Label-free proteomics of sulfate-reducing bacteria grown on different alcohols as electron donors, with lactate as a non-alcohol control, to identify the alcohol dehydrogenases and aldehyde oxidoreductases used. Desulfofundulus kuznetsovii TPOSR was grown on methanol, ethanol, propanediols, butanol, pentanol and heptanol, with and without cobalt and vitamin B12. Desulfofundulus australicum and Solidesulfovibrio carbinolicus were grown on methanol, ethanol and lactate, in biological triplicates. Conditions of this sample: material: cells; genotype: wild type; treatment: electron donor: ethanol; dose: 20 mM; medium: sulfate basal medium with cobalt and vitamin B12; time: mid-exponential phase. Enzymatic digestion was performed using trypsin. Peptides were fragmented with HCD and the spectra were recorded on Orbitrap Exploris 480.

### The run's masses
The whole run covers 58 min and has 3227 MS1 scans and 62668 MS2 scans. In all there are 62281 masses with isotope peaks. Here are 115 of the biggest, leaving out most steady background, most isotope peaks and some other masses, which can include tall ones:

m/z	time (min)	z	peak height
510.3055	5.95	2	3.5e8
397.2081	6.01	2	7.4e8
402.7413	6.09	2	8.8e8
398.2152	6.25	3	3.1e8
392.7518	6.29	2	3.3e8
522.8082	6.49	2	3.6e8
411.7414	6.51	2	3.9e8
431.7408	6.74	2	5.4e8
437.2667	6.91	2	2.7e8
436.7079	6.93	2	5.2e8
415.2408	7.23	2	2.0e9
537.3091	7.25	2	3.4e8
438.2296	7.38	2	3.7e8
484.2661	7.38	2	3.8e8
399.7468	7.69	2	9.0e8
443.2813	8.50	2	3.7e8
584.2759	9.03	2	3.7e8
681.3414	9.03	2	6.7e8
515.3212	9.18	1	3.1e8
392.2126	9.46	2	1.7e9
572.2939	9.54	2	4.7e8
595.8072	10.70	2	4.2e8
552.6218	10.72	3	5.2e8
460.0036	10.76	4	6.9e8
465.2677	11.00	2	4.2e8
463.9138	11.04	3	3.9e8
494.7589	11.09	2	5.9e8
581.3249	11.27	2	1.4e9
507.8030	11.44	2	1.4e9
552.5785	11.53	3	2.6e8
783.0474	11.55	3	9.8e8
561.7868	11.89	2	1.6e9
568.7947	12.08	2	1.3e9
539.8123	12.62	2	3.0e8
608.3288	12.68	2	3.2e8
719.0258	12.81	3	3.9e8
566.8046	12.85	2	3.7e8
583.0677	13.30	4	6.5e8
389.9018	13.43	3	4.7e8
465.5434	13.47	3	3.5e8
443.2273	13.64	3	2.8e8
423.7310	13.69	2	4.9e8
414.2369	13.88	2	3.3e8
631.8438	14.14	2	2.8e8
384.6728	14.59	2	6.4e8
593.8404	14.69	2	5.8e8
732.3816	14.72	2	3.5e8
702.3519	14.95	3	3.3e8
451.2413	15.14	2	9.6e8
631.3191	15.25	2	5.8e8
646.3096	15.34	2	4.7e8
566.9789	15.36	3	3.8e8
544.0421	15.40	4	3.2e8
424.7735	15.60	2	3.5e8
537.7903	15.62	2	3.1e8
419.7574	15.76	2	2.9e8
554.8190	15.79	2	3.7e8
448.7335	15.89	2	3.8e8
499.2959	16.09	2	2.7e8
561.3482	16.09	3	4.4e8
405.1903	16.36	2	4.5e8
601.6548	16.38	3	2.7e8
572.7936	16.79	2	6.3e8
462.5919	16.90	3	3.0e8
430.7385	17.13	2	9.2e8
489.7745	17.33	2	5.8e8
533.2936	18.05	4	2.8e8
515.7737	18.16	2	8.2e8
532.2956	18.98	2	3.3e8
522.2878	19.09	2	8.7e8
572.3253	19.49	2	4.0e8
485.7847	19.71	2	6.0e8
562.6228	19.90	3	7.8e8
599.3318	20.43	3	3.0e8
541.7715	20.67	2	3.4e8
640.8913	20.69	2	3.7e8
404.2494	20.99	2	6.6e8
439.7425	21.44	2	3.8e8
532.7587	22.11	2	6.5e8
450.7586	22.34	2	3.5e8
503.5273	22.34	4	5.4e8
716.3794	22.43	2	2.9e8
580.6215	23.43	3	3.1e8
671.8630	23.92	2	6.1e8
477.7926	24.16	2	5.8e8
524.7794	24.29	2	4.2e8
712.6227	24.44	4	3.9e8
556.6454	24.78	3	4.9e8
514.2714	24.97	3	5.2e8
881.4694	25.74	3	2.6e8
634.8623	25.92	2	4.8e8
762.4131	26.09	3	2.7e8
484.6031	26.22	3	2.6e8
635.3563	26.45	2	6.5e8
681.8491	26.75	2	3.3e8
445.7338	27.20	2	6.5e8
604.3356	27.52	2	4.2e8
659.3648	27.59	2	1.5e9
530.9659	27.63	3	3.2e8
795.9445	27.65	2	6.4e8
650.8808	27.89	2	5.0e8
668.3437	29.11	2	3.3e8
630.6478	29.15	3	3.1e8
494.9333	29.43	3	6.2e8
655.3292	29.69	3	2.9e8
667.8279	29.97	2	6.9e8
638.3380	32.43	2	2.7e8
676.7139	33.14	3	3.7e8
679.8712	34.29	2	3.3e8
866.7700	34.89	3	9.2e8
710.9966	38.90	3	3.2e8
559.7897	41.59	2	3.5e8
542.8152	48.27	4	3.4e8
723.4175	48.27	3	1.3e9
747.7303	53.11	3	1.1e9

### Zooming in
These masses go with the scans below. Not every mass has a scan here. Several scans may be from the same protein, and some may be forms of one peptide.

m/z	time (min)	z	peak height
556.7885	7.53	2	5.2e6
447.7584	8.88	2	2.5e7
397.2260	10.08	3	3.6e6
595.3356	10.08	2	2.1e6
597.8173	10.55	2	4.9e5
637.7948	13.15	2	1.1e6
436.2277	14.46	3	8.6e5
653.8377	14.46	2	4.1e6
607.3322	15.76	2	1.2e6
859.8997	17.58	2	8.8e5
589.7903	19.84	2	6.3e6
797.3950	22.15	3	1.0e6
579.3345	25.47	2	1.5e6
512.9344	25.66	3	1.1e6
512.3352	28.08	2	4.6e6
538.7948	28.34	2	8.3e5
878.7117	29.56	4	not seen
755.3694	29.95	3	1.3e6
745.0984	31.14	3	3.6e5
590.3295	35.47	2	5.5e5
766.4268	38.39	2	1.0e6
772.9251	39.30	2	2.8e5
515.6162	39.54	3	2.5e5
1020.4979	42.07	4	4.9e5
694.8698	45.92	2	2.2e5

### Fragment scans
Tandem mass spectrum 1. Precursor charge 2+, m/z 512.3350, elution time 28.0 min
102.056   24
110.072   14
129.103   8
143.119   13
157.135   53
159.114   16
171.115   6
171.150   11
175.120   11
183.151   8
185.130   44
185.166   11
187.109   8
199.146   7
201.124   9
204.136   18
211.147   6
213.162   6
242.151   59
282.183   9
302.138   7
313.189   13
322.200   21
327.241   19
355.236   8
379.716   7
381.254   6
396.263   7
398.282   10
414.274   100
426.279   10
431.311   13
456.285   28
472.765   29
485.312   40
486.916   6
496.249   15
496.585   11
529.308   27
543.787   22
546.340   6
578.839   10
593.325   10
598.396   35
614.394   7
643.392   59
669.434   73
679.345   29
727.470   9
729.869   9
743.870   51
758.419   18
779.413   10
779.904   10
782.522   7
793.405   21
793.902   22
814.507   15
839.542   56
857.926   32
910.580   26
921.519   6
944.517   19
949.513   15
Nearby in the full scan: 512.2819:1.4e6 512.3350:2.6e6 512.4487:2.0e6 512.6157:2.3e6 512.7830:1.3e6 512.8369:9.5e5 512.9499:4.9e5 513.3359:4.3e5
Peaks accounted for: 414.27 -> y4 | 669.43 -> y7 | 242.15 -> b3 | 839.54 -> y9 | 157.14 -> a2 | 185.13 -> b2 | 485.31 -> y5 | 598.40 -> y6 | 910.58 -> y10 | 327.24 -> a4 | 204.14 -> y2 | 313.19 -> internal AGLA | 143.12 -> internal GL-CO | 282.18 -> internal LAP | 355.24 -> b4 | 187.11 -> y2-NH3 | 183.15 -> internal PI-CO | 129.10 -> y1-H2O | 396.26 -> y4-H2O | 782.52 -> y8 | 171.12 -> internal GL | 211.15 -> internal PI
Best hit: LAGLALAPIGK [0.99]

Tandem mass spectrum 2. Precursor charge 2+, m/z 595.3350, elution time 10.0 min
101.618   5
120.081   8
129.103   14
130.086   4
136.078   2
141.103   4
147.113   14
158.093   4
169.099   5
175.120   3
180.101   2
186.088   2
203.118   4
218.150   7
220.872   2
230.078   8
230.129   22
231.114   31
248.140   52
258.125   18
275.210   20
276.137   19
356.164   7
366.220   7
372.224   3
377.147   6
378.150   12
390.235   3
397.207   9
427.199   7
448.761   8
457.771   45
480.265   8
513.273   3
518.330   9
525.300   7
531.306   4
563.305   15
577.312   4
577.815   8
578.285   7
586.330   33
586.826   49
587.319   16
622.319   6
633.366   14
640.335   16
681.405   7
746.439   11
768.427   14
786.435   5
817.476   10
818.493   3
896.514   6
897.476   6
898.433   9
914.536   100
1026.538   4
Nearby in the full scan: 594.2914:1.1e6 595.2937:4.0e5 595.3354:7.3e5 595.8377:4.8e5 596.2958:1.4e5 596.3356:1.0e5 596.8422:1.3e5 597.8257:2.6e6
Peaks accounted for: 914.54 -> y8 | 248.14 -> a2 | 586.83 -> precursor-NH3++ | 457.77 -> y8++ | 586.33 -> precursor-H2O++ | 275.21 -> y2 | 276.14 -> b2 | 258.13 -> b2-H2O | 640.34 -> internal PALDKD | 129.10 -> y1-H2O | 633.37 -> y5 | 147.11 -> y1 | 746.44 -> y6 | 817.48 -> y7 | 518.33 -> y4 | 898.43 -> b8-NH3 | 397.21 -> internal PALD | 448.76 -> y8-H2O++ | 120.08 -> Imm-F | 427.20 -> b4-NH3 | 356.16 -> b3-NH3 | 896.51 -> y8-H2O | 169.10 -> internal PA | 531.31 -> y9++ | 1026.54 -> b9-NH3 | 130.09 -> y1-NH3 | 141.10 -> internal PA-CO | 513.27 -> b9-H2O++ | 390.24 -> y3 | 372.22 -> y3-H2O
Best hit: QFPALDKDKK [0.99]

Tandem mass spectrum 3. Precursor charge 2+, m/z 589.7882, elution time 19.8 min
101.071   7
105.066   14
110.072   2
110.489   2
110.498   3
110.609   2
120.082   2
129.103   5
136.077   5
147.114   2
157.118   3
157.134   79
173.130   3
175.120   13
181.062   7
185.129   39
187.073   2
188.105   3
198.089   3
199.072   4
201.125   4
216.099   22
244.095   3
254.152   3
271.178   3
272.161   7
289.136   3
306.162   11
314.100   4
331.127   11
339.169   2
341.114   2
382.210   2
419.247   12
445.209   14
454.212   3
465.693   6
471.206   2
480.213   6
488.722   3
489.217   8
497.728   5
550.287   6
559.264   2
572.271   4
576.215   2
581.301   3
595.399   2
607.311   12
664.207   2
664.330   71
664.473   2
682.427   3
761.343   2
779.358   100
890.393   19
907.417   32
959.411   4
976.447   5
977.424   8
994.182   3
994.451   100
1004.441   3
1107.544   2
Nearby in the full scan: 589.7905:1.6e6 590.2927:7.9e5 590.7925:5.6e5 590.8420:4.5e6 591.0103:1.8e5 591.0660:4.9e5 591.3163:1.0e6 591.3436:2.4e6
Peaks accounted for: 779.36 -> y7 | 994.45 -> y9 | 157.13 -> a2 | 664.33 -> y6 | 185.13 -> b2 | 907.42 -> y8 | 216.10 -> internal SQ | 890.39 -> y8-NH3 | 445.21 -> y8-H2O++ | 175.12 -> y1 | 419.25 -> y3 | 607.31 -> y5 | 331.13 -> internal SQD | 306.16 -> y2 | 977.42 -> y9-NH3 | 489.22 -> y9-NH3++ | 272.16 -> b3 | 101.07 -> Imm-Q | 550.29 -> y4 | 976.45 -> y9-H2O | 497.73 -> y9++ | 572.27 -> b6 | 201.13 -> internal LS | 244.10 -> internal QD | 454.21 -> y8++ | 198.09 -> internal SQ-H2O | 254.15 -> b3-H2O | 289.14 -> y2-NH3 | 188.11 -> internal SQ-CO | 173.13 -> internal LS-CO | 488.72 -> y9-H2O++ | 1107.54 -> y10 | 382.21 -> b4-H2O | 761.34 -> y7-H2O
Best hit: ALSQDGGMIMR [0.99]

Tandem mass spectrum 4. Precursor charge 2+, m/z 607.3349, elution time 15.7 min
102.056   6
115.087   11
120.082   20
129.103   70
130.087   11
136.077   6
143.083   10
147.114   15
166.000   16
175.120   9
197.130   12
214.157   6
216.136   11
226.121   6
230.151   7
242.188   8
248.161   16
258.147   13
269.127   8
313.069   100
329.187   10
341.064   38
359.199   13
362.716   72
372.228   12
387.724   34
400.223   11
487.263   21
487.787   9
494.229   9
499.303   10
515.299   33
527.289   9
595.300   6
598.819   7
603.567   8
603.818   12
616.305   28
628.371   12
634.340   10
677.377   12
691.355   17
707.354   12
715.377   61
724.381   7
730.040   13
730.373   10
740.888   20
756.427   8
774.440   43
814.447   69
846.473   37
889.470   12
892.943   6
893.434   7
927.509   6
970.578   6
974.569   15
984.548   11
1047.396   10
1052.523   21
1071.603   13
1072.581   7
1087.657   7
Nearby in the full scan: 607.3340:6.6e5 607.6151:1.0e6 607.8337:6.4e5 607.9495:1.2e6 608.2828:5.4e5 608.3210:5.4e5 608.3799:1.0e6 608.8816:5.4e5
Peaks accounted for: 814.45 -> y8 | 715.38 -> y7 | 616.31 -> y6 | 487.26 -> y5 | 258.15 -> internal SGL | 372.23 -> a5 | 400.22 -> b5 | 984.55 -> y10 | 115.09 -> a2 | 143.08 -> b2 | 329.19 -> y3 | 175.12 -> y1 | 527.29 -> y11-H2O++ | 269.13 -> b4-H2O | 598.82 -> precursor-NH3++ | 102.06 -> Imm-E | 927.51 -> y9
Best hit: AASGLVVEGTGPR [0.99]

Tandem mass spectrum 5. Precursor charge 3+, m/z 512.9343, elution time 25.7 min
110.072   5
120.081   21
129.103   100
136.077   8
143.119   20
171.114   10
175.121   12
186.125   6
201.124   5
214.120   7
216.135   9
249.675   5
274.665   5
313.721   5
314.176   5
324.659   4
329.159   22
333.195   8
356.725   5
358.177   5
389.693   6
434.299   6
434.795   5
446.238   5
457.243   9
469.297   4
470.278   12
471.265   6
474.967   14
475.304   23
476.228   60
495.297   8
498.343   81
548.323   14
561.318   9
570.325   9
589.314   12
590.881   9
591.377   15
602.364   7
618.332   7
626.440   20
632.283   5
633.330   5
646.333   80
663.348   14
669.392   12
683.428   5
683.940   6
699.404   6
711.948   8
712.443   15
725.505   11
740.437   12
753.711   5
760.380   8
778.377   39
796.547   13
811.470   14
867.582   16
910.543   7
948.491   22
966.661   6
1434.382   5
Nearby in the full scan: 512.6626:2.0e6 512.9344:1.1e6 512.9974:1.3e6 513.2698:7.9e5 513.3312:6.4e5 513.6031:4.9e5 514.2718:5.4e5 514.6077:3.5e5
Peaks accounted for: none
Best hit: none found
Some peaks fit a peptide that may have been co-isolated: LGGKDVVAAVKPLLR, 3+, precursor 512.66. Ions: 171.11 -> b2 | 175.12 -> y1 | 498.34 -> y4 | 570.33 -> b6 | 669.39 -> b7 | 725.51 -> y6 | 811.47 -> b9 | 867.58 -> y8

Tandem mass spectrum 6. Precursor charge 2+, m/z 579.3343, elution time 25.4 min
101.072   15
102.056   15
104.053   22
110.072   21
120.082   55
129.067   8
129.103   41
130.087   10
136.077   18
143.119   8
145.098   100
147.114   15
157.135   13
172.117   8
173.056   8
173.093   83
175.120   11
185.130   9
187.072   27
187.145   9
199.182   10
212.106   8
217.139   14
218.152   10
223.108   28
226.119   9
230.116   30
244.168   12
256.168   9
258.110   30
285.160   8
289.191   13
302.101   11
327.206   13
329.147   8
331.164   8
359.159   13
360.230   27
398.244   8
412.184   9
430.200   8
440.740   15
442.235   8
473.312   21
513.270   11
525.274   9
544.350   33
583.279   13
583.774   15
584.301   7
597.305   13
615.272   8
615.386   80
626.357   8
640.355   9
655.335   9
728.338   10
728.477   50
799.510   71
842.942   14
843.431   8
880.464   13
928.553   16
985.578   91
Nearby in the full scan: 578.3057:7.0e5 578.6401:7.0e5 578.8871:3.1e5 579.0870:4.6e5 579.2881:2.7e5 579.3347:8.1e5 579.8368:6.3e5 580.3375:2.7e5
Peaks accounted for: 145.10 -> a2 | 985.58 -> y11 | 173.09 -> b2 | 615.39 -> y7 | 799.51 -> y9 | 728.48 -> y8 | 129.10 -> y1-H2O | 544.35 -> y6 | 258.11 -> internal AGE | 230.12 -> b3 | 187.07 -> internal GE | 360.23 -> y4 | 473.31 -> y5 | 928.55 -> y10 | 102.06 -> Imm-E | 147.11 -> y1 | 101.07 -> internal AG-CO | 157.14 -> internal AL-CO | 289.19 -> y3 | 327.21 -> internal ALAA | 359.16 -> b4 | 218.15 -> y2 | 130.09 -> y1-NH3 | 412.18 -> b5-H2O | 185.13 -> internal AL | 256.17 -> internal ALA | 525.27 -> b6-H2O | 329.15 -> internal AGEA | 331.16 -> a4 | 129.07 -> internal AG | 212.11 -> b3-H2O | 430.20 -> b5
Best hit: TAGEALAAIAAAK [0.99]

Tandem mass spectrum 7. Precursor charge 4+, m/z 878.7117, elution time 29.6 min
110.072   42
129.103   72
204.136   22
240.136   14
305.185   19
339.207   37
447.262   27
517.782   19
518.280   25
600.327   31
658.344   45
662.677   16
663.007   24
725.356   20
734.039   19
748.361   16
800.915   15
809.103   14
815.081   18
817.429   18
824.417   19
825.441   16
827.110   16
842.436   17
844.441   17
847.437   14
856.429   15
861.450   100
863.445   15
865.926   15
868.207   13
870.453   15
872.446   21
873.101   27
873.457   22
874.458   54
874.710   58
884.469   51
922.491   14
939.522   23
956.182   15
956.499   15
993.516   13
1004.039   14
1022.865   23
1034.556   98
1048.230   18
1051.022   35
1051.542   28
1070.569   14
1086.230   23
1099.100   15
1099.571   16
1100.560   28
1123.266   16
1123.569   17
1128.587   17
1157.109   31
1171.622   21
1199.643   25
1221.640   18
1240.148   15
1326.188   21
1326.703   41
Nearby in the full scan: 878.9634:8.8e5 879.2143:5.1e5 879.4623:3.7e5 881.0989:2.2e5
Peaks accounted for: 861.45 -> b7 | 1034.56 -> y10 | 129.10 -> y1-H2O | 874.71 -> precursor-NH3++++ 13C | 874.46 -> precursor-NH3++++ | 884.47 -> y25+++ | 658.34 -> y13++ | 110.07 -> Imm-H | 339.21 -> internal PIQ | 1051.02 -> y20++ | 1157.11 -> y22++ | 600.33 -> b10++ | 1100.56 -> y21++ | 447.26 -> y5 | 518.28 -> b4 | 1199.64 -> b10 | 663.01 -> y19+++ 13C | 204.14 -> y2 | 1171.62 -> y11 | 1326.19 -> y25++ | 725.36 -> y7 | 734.04 -> y21+++ | 824.42 -> y8 | 305.19 -> y3 | 517.78 -> y10++ | 844.44 -> b7-NH3 | 1128.59 -> y31+++ | 662.68 -> y19+++ | 748.36 -> b6 | 956.50 -> b16++ | 800.92 -> y16++ | 856.43 -> y17-H2O++ | 1099.10 -> b19++ | 240.14 -> b2-NH3 | 993.52 -> y19++
Best hit: KQNFETIPIQIVDKQEGIDGSHPLVYDAATGK [0.99]

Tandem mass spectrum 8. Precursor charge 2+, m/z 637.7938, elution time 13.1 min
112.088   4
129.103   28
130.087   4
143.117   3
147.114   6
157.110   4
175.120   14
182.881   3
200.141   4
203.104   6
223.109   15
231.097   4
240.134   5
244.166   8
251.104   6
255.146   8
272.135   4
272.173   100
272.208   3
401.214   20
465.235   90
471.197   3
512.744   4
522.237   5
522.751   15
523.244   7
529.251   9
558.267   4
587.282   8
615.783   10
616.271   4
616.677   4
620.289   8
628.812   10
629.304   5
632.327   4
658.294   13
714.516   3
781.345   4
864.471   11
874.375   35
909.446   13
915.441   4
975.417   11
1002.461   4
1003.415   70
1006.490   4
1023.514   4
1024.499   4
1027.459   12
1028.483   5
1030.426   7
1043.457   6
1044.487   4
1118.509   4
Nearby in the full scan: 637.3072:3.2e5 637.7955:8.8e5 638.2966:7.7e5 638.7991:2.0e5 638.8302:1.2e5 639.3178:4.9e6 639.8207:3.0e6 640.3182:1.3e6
Peaks accounted for: 272.17 -> y2 | 465.24 -> y7++ | 1003.42 -> b8 | 874.38 -> b7 | 401.21 -> y3 | 522.75 -> y8++ | 175.12 -> y1 | 1027.46 -> y8-NH3 | 975.42 -> a8 | 529.25 -> internal DWRA | 587.28 -> y5 | 255.15 -> y2-NH3 | 203.10 -> a2 | 231.10 -> b2 | 1044.49 -> y8 | 157.11 -> y1-H2O | 112.09 -> Imm-R-NH3
Best hit: TEDWRADEPR [0.99]

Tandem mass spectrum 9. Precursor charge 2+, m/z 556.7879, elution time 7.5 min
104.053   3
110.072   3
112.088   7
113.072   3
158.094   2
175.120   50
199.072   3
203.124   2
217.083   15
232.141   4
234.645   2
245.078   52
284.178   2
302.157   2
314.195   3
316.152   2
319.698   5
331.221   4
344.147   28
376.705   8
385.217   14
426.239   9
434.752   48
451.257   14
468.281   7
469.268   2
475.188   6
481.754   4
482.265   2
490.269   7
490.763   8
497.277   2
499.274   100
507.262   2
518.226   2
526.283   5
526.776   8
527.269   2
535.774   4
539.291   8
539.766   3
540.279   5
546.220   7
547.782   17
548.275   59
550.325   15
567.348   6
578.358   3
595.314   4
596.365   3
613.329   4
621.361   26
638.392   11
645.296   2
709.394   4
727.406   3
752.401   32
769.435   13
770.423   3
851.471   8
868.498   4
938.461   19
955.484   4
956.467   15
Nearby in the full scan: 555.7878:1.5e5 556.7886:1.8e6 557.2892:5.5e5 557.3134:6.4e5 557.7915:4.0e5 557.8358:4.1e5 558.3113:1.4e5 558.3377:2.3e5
Peaks accounted for: none
Best hit: unidentified

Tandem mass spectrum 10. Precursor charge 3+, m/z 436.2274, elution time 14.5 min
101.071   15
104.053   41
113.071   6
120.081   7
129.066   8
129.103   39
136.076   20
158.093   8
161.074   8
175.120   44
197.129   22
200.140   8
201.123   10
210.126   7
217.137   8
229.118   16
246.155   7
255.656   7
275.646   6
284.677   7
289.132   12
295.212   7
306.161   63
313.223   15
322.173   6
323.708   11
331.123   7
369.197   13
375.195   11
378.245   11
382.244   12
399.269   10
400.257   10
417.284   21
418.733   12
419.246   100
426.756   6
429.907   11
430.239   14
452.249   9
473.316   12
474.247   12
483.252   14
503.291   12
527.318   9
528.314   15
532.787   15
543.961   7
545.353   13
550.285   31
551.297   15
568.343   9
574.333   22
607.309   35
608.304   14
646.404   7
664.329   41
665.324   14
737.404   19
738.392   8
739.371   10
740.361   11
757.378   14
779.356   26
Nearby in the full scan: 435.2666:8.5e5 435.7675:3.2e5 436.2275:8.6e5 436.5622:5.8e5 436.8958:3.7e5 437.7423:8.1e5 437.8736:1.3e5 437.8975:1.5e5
Compared with scan 3, this peptide measures about 128.10 Da heavier. The peaks in common include scan 3's y1, y2, y3, y4, y5, y6 and y7. Moved by the same mass: that scan's b2 to 313.22 (b3 here), b3 to 400.26 (b4 here).
Peaks accounted for: 419.25 -> y3 | 306.16 -> y2 | 175.12 -> y1 | 104.05 -> Imm-M | 664.33 -> y6 | 607.31 -> y5 | 550.29 -> y4 | 779.36 -> y7 | 313.22 -> b3 | 101.07 -> Imm-Q | 528.31 -> b5 | 757.38 -> b8 | 382.24 -> b4-H2O | 289.13 -> y2-NH3 | 740.36 -> b8-NH3 | 400.26 -> b4 | 201.12 -> internal LS | 739.37 -> b8-H2O | 200.14 -> b2 | 158.09 -> y1-NH3 | 210.13 -> y3++ | 255.66 -> b5-H2O++ | 295.21 -> b3-H2O | 331.12 -> internal SQD | 322.17 -> b6++ | 275.65 -> y4++
Best hit: KALSQDGGMIMR [0.99]

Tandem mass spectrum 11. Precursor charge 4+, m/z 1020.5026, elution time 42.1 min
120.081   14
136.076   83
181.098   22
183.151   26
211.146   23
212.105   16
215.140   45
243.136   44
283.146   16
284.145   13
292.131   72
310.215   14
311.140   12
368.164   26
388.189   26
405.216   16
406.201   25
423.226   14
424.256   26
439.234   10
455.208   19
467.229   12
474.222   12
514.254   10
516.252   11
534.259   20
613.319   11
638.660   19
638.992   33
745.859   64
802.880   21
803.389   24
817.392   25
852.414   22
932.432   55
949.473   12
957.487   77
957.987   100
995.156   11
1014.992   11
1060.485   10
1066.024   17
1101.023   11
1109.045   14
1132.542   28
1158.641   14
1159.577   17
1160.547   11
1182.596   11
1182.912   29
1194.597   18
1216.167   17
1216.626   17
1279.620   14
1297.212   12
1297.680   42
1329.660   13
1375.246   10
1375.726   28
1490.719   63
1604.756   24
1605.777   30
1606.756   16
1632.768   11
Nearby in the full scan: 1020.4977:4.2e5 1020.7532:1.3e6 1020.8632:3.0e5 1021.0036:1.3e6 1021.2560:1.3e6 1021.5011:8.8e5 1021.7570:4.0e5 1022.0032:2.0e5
Peaks accounted for: none
Best hit: no reliable match

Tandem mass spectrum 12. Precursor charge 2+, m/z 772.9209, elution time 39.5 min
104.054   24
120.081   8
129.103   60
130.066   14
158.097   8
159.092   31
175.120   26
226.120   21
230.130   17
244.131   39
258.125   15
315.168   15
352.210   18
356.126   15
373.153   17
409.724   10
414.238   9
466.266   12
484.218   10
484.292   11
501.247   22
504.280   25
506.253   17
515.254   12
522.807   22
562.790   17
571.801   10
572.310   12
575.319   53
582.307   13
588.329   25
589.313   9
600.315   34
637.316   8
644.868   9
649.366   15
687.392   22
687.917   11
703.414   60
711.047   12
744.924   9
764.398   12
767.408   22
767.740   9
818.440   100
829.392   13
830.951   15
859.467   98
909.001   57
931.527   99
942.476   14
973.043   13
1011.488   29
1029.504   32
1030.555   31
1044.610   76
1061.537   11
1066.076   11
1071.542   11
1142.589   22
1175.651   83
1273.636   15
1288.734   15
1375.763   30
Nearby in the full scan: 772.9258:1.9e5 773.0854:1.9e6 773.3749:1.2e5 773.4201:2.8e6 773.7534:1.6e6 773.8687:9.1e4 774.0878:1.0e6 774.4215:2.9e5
Peaks accounted for: 159.09 -> Imm-W | 175.12 -> y1 | 764.40 -> precursor-NH3++ | 1061.54 -> y8 | 484.29 -> b4 | 589.31 -> y4 | 120.08 -> Imm-F
Best hit: RVLDLPFDDLWR [0.90]
Likely also present: WADKVGGDISIMLLDKASLER, 3+, precursor 773.08. Ions: 258.13 -> b2 | 373.15 -> b3 | 501.25 -> b4 | 504.28 -> y4 | 575.32 -> y5 | 600.32 -> b5 | 703.41 -> y6 | 818.44 -> y7 | 829.39 -> b8 | 931.53 -> y8 | 942.48 -> b9 | 1029.50 -> b10 | 1044.61 -> y9 | 1142.59 -> b11 | 1175.65 -> y10 | 1273.64 -> b12 | 1288.73 -> y11 | 1375.76 -> y12

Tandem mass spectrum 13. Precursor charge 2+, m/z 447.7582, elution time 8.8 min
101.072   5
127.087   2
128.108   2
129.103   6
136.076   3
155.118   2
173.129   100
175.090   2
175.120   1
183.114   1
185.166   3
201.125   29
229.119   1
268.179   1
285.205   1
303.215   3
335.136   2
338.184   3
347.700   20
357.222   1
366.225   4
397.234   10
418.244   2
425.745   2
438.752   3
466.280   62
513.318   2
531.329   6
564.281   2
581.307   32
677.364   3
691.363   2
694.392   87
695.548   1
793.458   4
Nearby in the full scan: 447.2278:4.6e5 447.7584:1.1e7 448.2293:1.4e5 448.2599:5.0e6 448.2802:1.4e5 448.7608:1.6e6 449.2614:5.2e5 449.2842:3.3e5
Peaks accounted for: 173.13 -> a2 | 694.39 -> y5 | 466.28 -> y3 | 581.31 -> y4 | 201.13 -> b2 | 347.70 -> y5++ | 397.23 -> y6++ | 793.46 -> y6 | 677.36 -> y5-NH3 | 136.08 -> Imm-Y | 438.75 -> precursor-H2O++ | 338.18 -> y2 | 513.32 -> internal IDKR | 564.28 -> y4-NH3 | 183.11 -> b2-H2O | 357.22 -> b6++ | 285.21 -> internal KR | 229.12 -> internal ID
Best hit: TVIDKRY [0.99]

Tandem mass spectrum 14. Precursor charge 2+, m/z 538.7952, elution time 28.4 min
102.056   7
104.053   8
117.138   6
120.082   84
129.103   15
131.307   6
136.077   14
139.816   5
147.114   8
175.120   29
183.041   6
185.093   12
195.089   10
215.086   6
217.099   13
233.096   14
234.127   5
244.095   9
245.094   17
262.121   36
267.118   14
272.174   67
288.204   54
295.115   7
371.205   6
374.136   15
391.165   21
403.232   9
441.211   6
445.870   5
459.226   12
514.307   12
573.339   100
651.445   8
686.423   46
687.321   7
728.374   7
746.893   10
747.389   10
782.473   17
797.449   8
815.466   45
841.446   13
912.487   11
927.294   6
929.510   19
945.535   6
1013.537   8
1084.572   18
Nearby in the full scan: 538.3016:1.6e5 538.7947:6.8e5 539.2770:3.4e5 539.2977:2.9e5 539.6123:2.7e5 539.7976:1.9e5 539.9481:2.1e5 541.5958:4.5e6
Peaks accounted for: 573.34 -> y5 | 120.08 -> Imm-F | 288.20 -> y2 | 686.42 -> y6 | 815.47 -> y7 | 262.12 -> b2 | 175.12 -> y1 | 391.17 -> b3 | 929.51 -> y8 | 245.09 -> b2-NH3 | 374.14 -> b3-NH3 | 912.49 -> y8-NH3 | 244.10 -> internal NE | 403.23 -> y3 | 797.45 -> y7-H2O | 102.06 -> Imm-E | 234.13 -> a2
Best hit: FNEIGLDLR [0.99]

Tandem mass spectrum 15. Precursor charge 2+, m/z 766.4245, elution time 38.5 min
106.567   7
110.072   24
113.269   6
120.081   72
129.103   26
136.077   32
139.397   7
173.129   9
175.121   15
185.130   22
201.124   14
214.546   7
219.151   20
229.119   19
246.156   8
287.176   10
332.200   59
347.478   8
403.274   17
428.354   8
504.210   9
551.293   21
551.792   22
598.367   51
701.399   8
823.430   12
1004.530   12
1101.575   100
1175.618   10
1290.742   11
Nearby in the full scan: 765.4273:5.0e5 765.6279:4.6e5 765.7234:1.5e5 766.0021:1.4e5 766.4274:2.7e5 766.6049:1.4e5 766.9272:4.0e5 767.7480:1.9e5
Peaks accounted for: 1101.58 -> y11 | 120.08 -> Imm-F | 332.20 -> b3 | 598.37 -> y6 | 551.79 -> y11++ 13C | 185.13 -> b2 | 551.29 -> y11++ | 175.12 -> y1 | 1004.53 -> y10 | 504.21 -> internal PSGFD | 246.16 -> y2
Best hit: LAFVPSGFDPAALAR [0.99]

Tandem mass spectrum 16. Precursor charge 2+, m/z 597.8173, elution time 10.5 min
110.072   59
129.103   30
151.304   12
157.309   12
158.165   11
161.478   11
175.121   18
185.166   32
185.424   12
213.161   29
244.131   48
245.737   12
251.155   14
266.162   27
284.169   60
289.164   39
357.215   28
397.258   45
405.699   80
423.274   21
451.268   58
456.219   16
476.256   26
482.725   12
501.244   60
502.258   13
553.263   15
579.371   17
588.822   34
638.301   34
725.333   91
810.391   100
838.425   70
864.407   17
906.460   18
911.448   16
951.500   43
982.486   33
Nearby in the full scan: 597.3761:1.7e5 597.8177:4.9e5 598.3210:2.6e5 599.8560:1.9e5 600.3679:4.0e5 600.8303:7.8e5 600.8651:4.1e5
Peaks accounted for: 725.33 -> y6 | 838.43 -> y7 | 501.24 -> y4 | 110.07 -> Imm-H | 451.27 -> internal LLSH | 244.13 -> b3 | 951.50 -> y8 | 289.16 -> y2 | 638.30 -> y5 | 588.82 -> precursor-H2O++ | 185.17 -> internal VL-CO | 213.16 -> internal VL | 357.22 -> b4 | 476.26 -> y8++ | 906.46 -> b9 | 175.12 -> y1 | 502.26 -> b10-NH3++
Best hit: SGVLLSHPDNR [0.99]

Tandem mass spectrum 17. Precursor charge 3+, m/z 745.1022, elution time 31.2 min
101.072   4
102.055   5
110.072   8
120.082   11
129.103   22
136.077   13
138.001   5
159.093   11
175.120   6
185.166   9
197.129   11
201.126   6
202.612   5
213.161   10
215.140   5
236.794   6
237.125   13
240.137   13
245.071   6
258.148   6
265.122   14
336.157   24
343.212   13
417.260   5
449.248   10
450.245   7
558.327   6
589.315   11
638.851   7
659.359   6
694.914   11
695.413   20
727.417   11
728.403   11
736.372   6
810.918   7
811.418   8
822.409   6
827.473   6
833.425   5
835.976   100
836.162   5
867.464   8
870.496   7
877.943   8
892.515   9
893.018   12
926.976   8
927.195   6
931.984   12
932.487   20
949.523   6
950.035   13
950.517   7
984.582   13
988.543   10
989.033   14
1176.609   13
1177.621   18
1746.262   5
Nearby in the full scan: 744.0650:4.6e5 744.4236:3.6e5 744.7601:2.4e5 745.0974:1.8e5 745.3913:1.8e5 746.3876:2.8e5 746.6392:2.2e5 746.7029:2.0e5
Peaks accounted for: 835.98 -> y16++ | 336.16 -> b3 | 695.41 -> y6-H2O | 265.12 -> b2 | 237.13 -> a2 | 136.08 -> Imm-Y | 984.58 -> y19++ | 893.02 -> y17++ 13C | 694.91 -> y13++ | 449.25 -> b4 | 892.52 -> y17++ | 827.47 -> y16-NH3++ | 175.12 -> y1 | 101.07 -> Imm-Q
Best hit: TYALLPGQPTPLPGLPDRVAR selected as M+1 [0.85]

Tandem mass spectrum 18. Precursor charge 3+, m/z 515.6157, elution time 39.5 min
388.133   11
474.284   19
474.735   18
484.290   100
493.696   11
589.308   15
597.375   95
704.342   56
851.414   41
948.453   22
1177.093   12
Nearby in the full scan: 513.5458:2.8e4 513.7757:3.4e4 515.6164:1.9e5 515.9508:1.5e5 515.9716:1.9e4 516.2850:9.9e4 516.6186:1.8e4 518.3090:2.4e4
Peaks accounted for: 484.29 -> b4 | 597.38 -> b5 | 704.34 -> y5 | 851.41 -> y6 | 948.45 -> y7 | 474.28 -> y3 | 474.74 -> y7++ | 589.31 -> y4
Best hit: RVLDLPFDDLWR [0.99]

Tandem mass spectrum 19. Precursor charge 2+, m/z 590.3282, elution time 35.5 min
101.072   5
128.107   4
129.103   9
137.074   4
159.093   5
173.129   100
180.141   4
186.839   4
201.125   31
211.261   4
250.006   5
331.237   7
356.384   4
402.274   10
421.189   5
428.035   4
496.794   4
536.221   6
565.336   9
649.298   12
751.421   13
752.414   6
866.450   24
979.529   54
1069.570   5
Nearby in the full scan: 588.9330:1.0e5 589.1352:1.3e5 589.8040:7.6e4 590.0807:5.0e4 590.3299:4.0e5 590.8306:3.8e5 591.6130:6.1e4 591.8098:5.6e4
Peaks accounted for: 173.13 -> a2 | 979.53 -> y8 | 201.13 -> b2 | 866.45 -> y7 | 751.42 -> y6 | 402.27 -> y4 | 565.34 -> y5 | 129.10 -> y1-H2O | 331.24 -> y3 | 536.22 -> internal DWYA | 421.19 -> internal WYA | 159.09 -> Imm-W
Best hit: TVLDWYALAK [0.99]

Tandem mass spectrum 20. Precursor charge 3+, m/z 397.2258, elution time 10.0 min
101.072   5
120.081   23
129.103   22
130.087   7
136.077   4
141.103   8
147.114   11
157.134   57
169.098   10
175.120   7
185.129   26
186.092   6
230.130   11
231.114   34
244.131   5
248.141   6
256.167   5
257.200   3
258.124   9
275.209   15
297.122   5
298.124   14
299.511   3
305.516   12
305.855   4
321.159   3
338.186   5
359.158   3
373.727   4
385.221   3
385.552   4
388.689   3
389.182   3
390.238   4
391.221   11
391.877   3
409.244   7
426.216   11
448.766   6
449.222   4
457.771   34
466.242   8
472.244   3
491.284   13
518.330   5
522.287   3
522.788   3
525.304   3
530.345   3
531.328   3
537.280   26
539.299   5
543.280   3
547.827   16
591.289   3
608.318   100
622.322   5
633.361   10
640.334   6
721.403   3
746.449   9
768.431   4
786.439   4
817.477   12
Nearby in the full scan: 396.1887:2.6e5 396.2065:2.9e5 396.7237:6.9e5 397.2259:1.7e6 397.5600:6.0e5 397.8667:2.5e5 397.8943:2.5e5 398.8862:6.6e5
The same neutral mass as scan 2, in a different charge state and at about the same time. The peaks in common include that scan's y1, y2, y3, y4, y5, y6, y7 and y8++.
Peaks accounted for: 457.77 -> y8++ | 120.08 -> Imm-F | 129.10 -> y1-H2O | 275.21 -> y2 | 305.52 -> y8+++ | 817.48 -> y7 | 391.22 -> precursor-H2O+++ | 426.22 -> b4-H2O | 147.11 -> y1 | 633.36 -> y5 | 258.12 -> b2-H2O | 746.45 -> y6 | 130.09 -> y1-NH3 | 409.24 -> y7++ | 640.33 -> internal PALDKD | 448.77 -> y8-H2O++ | 248.14 -> a2 | 101.07 -> a1 | 539.30 -> b5-H2O | 518.33 -> y4 | 390.24 -> y3 | 373.73 -> y6++ | 257.20 -> y2-H2O | 472.24 -> internal LDKD | 525.30 -> internal PALDK | 522.79 -> y9-NH3++ | 359.16 -> internal DKD | 522.29 -> b9++
Best hit: QFPALDKDKK [0.99]

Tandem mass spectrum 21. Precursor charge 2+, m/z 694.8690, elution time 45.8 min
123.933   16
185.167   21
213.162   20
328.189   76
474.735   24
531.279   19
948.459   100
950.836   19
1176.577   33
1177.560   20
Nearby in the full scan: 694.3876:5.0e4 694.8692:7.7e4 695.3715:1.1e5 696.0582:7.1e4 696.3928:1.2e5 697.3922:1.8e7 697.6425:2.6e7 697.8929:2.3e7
Relative to scan 18, the neutral mass is about 156.10 Da lighter. Recurring here: scan 18's y7 and y7++. Shifted by that mass: that scan's b4 to 328.19 (b3 here).
Peaks accounted for: 948.46 -> y7 | 328.19 -> b3 | 1176.58 -> y9 | 474.74 -> y7++ | 185.17 -> a2 | 213.16 -> b2 | 531.28 -> y8++
Best hit: VLDLPFDDLWR [0.90]

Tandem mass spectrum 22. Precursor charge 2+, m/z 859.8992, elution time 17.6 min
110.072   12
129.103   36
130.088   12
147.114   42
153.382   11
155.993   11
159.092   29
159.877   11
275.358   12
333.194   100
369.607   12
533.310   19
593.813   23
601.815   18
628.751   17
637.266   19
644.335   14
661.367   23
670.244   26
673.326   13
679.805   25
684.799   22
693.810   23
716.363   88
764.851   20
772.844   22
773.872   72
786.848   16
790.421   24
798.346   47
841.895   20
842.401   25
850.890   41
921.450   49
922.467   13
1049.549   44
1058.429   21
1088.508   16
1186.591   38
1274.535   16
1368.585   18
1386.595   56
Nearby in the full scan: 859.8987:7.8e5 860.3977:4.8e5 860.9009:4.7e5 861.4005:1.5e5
Peaks accounted for: 333.19 -> y2 | 716.36 -> y12++ | 773.87 -> y13++ | 1386.60 -> b13 | 921.45 -> y7 | 798.35 -> b8 | 1049.55 -> y8 | 147.11 -> y1 | 850.89 -> precursor-H2O++ | 1186.59 -> y9 | 129.10 -> y1-H2O | 159.09 -> Imm-W | 670.24 -> b7 | 790.42 -> y6 | 593.81 -> y9++ | 693.81 -> b13++ | 661.37 -> y5 | 684.80 -> b13-H2O++ | 1058.43 -> b10 | 764.85 -> y13-H2O++ | 533.31 -> y4 | 637.27 -> b12++ | 1368.59 -> b13-H2O | 628.75 -> b12-NH3++ | 786.85 -> b14++ | 644.34 -> y10++ | 130.09 -> y1-NH3 | 110.07 -> Imm-H
Best hit: GDDSGTHKMEQSLWK [0.99]

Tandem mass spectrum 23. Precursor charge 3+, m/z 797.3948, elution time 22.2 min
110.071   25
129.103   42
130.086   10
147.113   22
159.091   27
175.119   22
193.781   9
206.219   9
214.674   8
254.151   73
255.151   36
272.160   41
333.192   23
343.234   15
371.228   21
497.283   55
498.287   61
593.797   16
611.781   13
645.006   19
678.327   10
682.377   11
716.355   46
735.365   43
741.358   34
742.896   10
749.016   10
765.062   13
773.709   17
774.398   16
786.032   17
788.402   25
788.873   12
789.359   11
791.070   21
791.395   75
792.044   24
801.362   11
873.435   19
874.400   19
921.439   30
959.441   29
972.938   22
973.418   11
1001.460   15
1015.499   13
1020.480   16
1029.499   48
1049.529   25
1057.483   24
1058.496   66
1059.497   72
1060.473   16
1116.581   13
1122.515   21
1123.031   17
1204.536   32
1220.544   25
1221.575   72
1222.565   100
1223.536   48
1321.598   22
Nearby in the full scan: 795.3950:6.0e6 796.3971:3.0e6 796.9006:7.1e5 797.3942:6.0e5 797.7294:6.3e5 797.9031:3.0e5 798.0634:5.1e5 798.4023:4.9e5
Compared with scan 22, the neutral mass is about 671.38 Da heavier. Shared peaks include that scan's y1, y2, y7, y8 and y12++. Moved by the same mass, divided by the ion's charge: scan 22's b12++ to 972.94 (b18++ here), b13++ to 1029.50 (b19++ here), b14++ to 1122.52 (b20++ here).
Peaks accounted for: 791.40 -> precursor-H2O+++ | 1029.50 -> b19++ | 716.36 -> y12++ | 735.37 -> b14++ | 741.36 -> y19+++ | 1204.54 -> b12 | 921.44 -> y7 | 959.44 -> b9 | 159.09 -> Imm-W | 1049.53 -> y8 | 110.07 -> Imm-H | 333.19 -> y2 | 147.11 -> y1 | 972.94 -> b18++ | 1122.52 -> b20++ | 1020.48 -> b19-H2O++ | 593.80 -> y9++ | 130.09 -> y1-NH3
Best hit: APFISRGDDSGTHKMEQSLWK [0.90]

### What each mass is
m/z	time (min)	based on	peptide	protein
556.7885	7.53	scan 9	unlabelled	-
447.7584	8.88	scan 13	TVIDKRY	YccF domain-containing protein (A0A4P6I291)
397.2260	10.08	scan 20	QFPALDKDKK	DUF4881 domain-containing protein (A0A4P6HLX7)
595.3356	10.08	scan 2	QFPALDKDKK	DUF4881 domain-containing protein (A0A4P6HLX7)
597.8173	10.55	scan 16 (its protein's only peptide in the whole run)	SGVLLSHPDNR	Phosphatase (A0A4P6HPI8) (rests on one peptide)
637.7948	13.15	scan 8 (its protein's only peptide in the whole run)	TEDWRADEPR	Uncharacterized protein (A0A4P6HQ02) (rests on one peptide)
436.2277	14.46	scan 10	KALSQDGGMIMR	Uncharacterized protein (A0A4P6HIB1)
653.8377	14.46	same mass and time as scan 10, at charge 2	KALSQDGGMIMR	Uncharacterized protein (A0A4P6HIB1)
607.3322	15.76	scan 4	AASGLVVEGTGPR	Uncharacterized protein (A0A4V0YQD8)
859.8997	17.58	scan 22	GDDSGTHKMEQSLWK	Tungsten ABC transporter substrate-binding protein (A0A4P6HMH1)
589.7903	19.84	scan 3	ALSQDGGMIMR	Uncharacterized protein (A0A4P6HIB1)
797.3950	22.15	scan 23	APFISRGDDSGTHKMEQSLWK	Tungsten ABC transporter substrate-binding protein (A0A4P6HMH1)
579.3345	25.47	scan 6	TAGEALAAIAAAK	Tungsten ABC transporter substrate-binding protein (A0A4P6HMH1)
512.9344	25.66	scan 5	unlabelled	-
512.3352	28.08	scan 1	LAGLALAPIGK	YccF domain-containing protein (A0A4P6I291)
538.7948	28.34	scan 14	FNEIGLDLR	Uncharacterized protein (A0A4V0YQD8)
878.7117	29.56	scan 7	KQNFETIPIQIVDKQEGIDGSHPLVYDAATGK	DUF4881 domain-containing protein (A0A4P6HLX7)
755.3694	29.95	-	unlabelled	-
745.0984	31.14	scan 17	TYALLPGQPTPLPGLPDRVAR selected as M+1	Uncharacterized protein (A0A4V0YQD8)
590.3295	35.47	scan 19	TVLDWYALAK	Uncharacterized protein (A0A4V0YQD8)
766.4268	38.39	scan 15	LAFVPSGFDPAALAR	Uncharacterized protein (A0A4V0YQD8)
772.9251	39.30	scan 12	RVLDLPFDDLWR	Uncharacterized protein (A0A4V0YQD8)
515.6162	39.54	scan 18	RVLDLPFDDLWR	Uncharacterized protein (A0A4V0YQD8)
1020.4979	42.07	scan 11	unlabelled	-
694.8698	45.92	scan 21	VLDLPFDDLWR	Uncharacterized protein (A0A4V0YQD8)

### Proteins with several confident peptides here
- Scans 1 and 13: 2 peptides of YccF domain-containing protein (C3Y92_12195, A0A4P6I291, Solidesulfovibrio carbinolicus). These scans cover residues 118-135 of its 135 residues.
- Scans 2, 7 and 20: 2 peptides of DUF4881 domain-containing protein (C3Y92_01995, A0A4P6HLX7, Solidesulfovibrio carbinolicus). These scans cover residues 100-131 and 134-143 of its 202 residues.
- Scans 3 and 10: 2 peptides of Uncharacterized protein (C3Y92_02965, A0A4P6HIB1, Solidesulfovibrio carbinolicus). These scans cover residues 38-49 of its 102 residues.
- Scans 4, 12, 14, 15, 17, 18, 19 and 21: 7 peptides of Uncharacterized protein (C3Y92_01335, A0A4V0YQD8, Solidesulfovibrio carbinolicus). These scans cover residues 136-144, 209-220, 271-280, 336-350, 499-511 and 558-578 of its 988 residues.
- Scans 6, 22 and 23: 3 peptides of Tungsten ABC transporter substrate-binding protein (C3Y92_14795, A0A4P6HMH1, Solidesulfovibrio carbinolicus). These scans cover residues 125-158 of its 277 residues.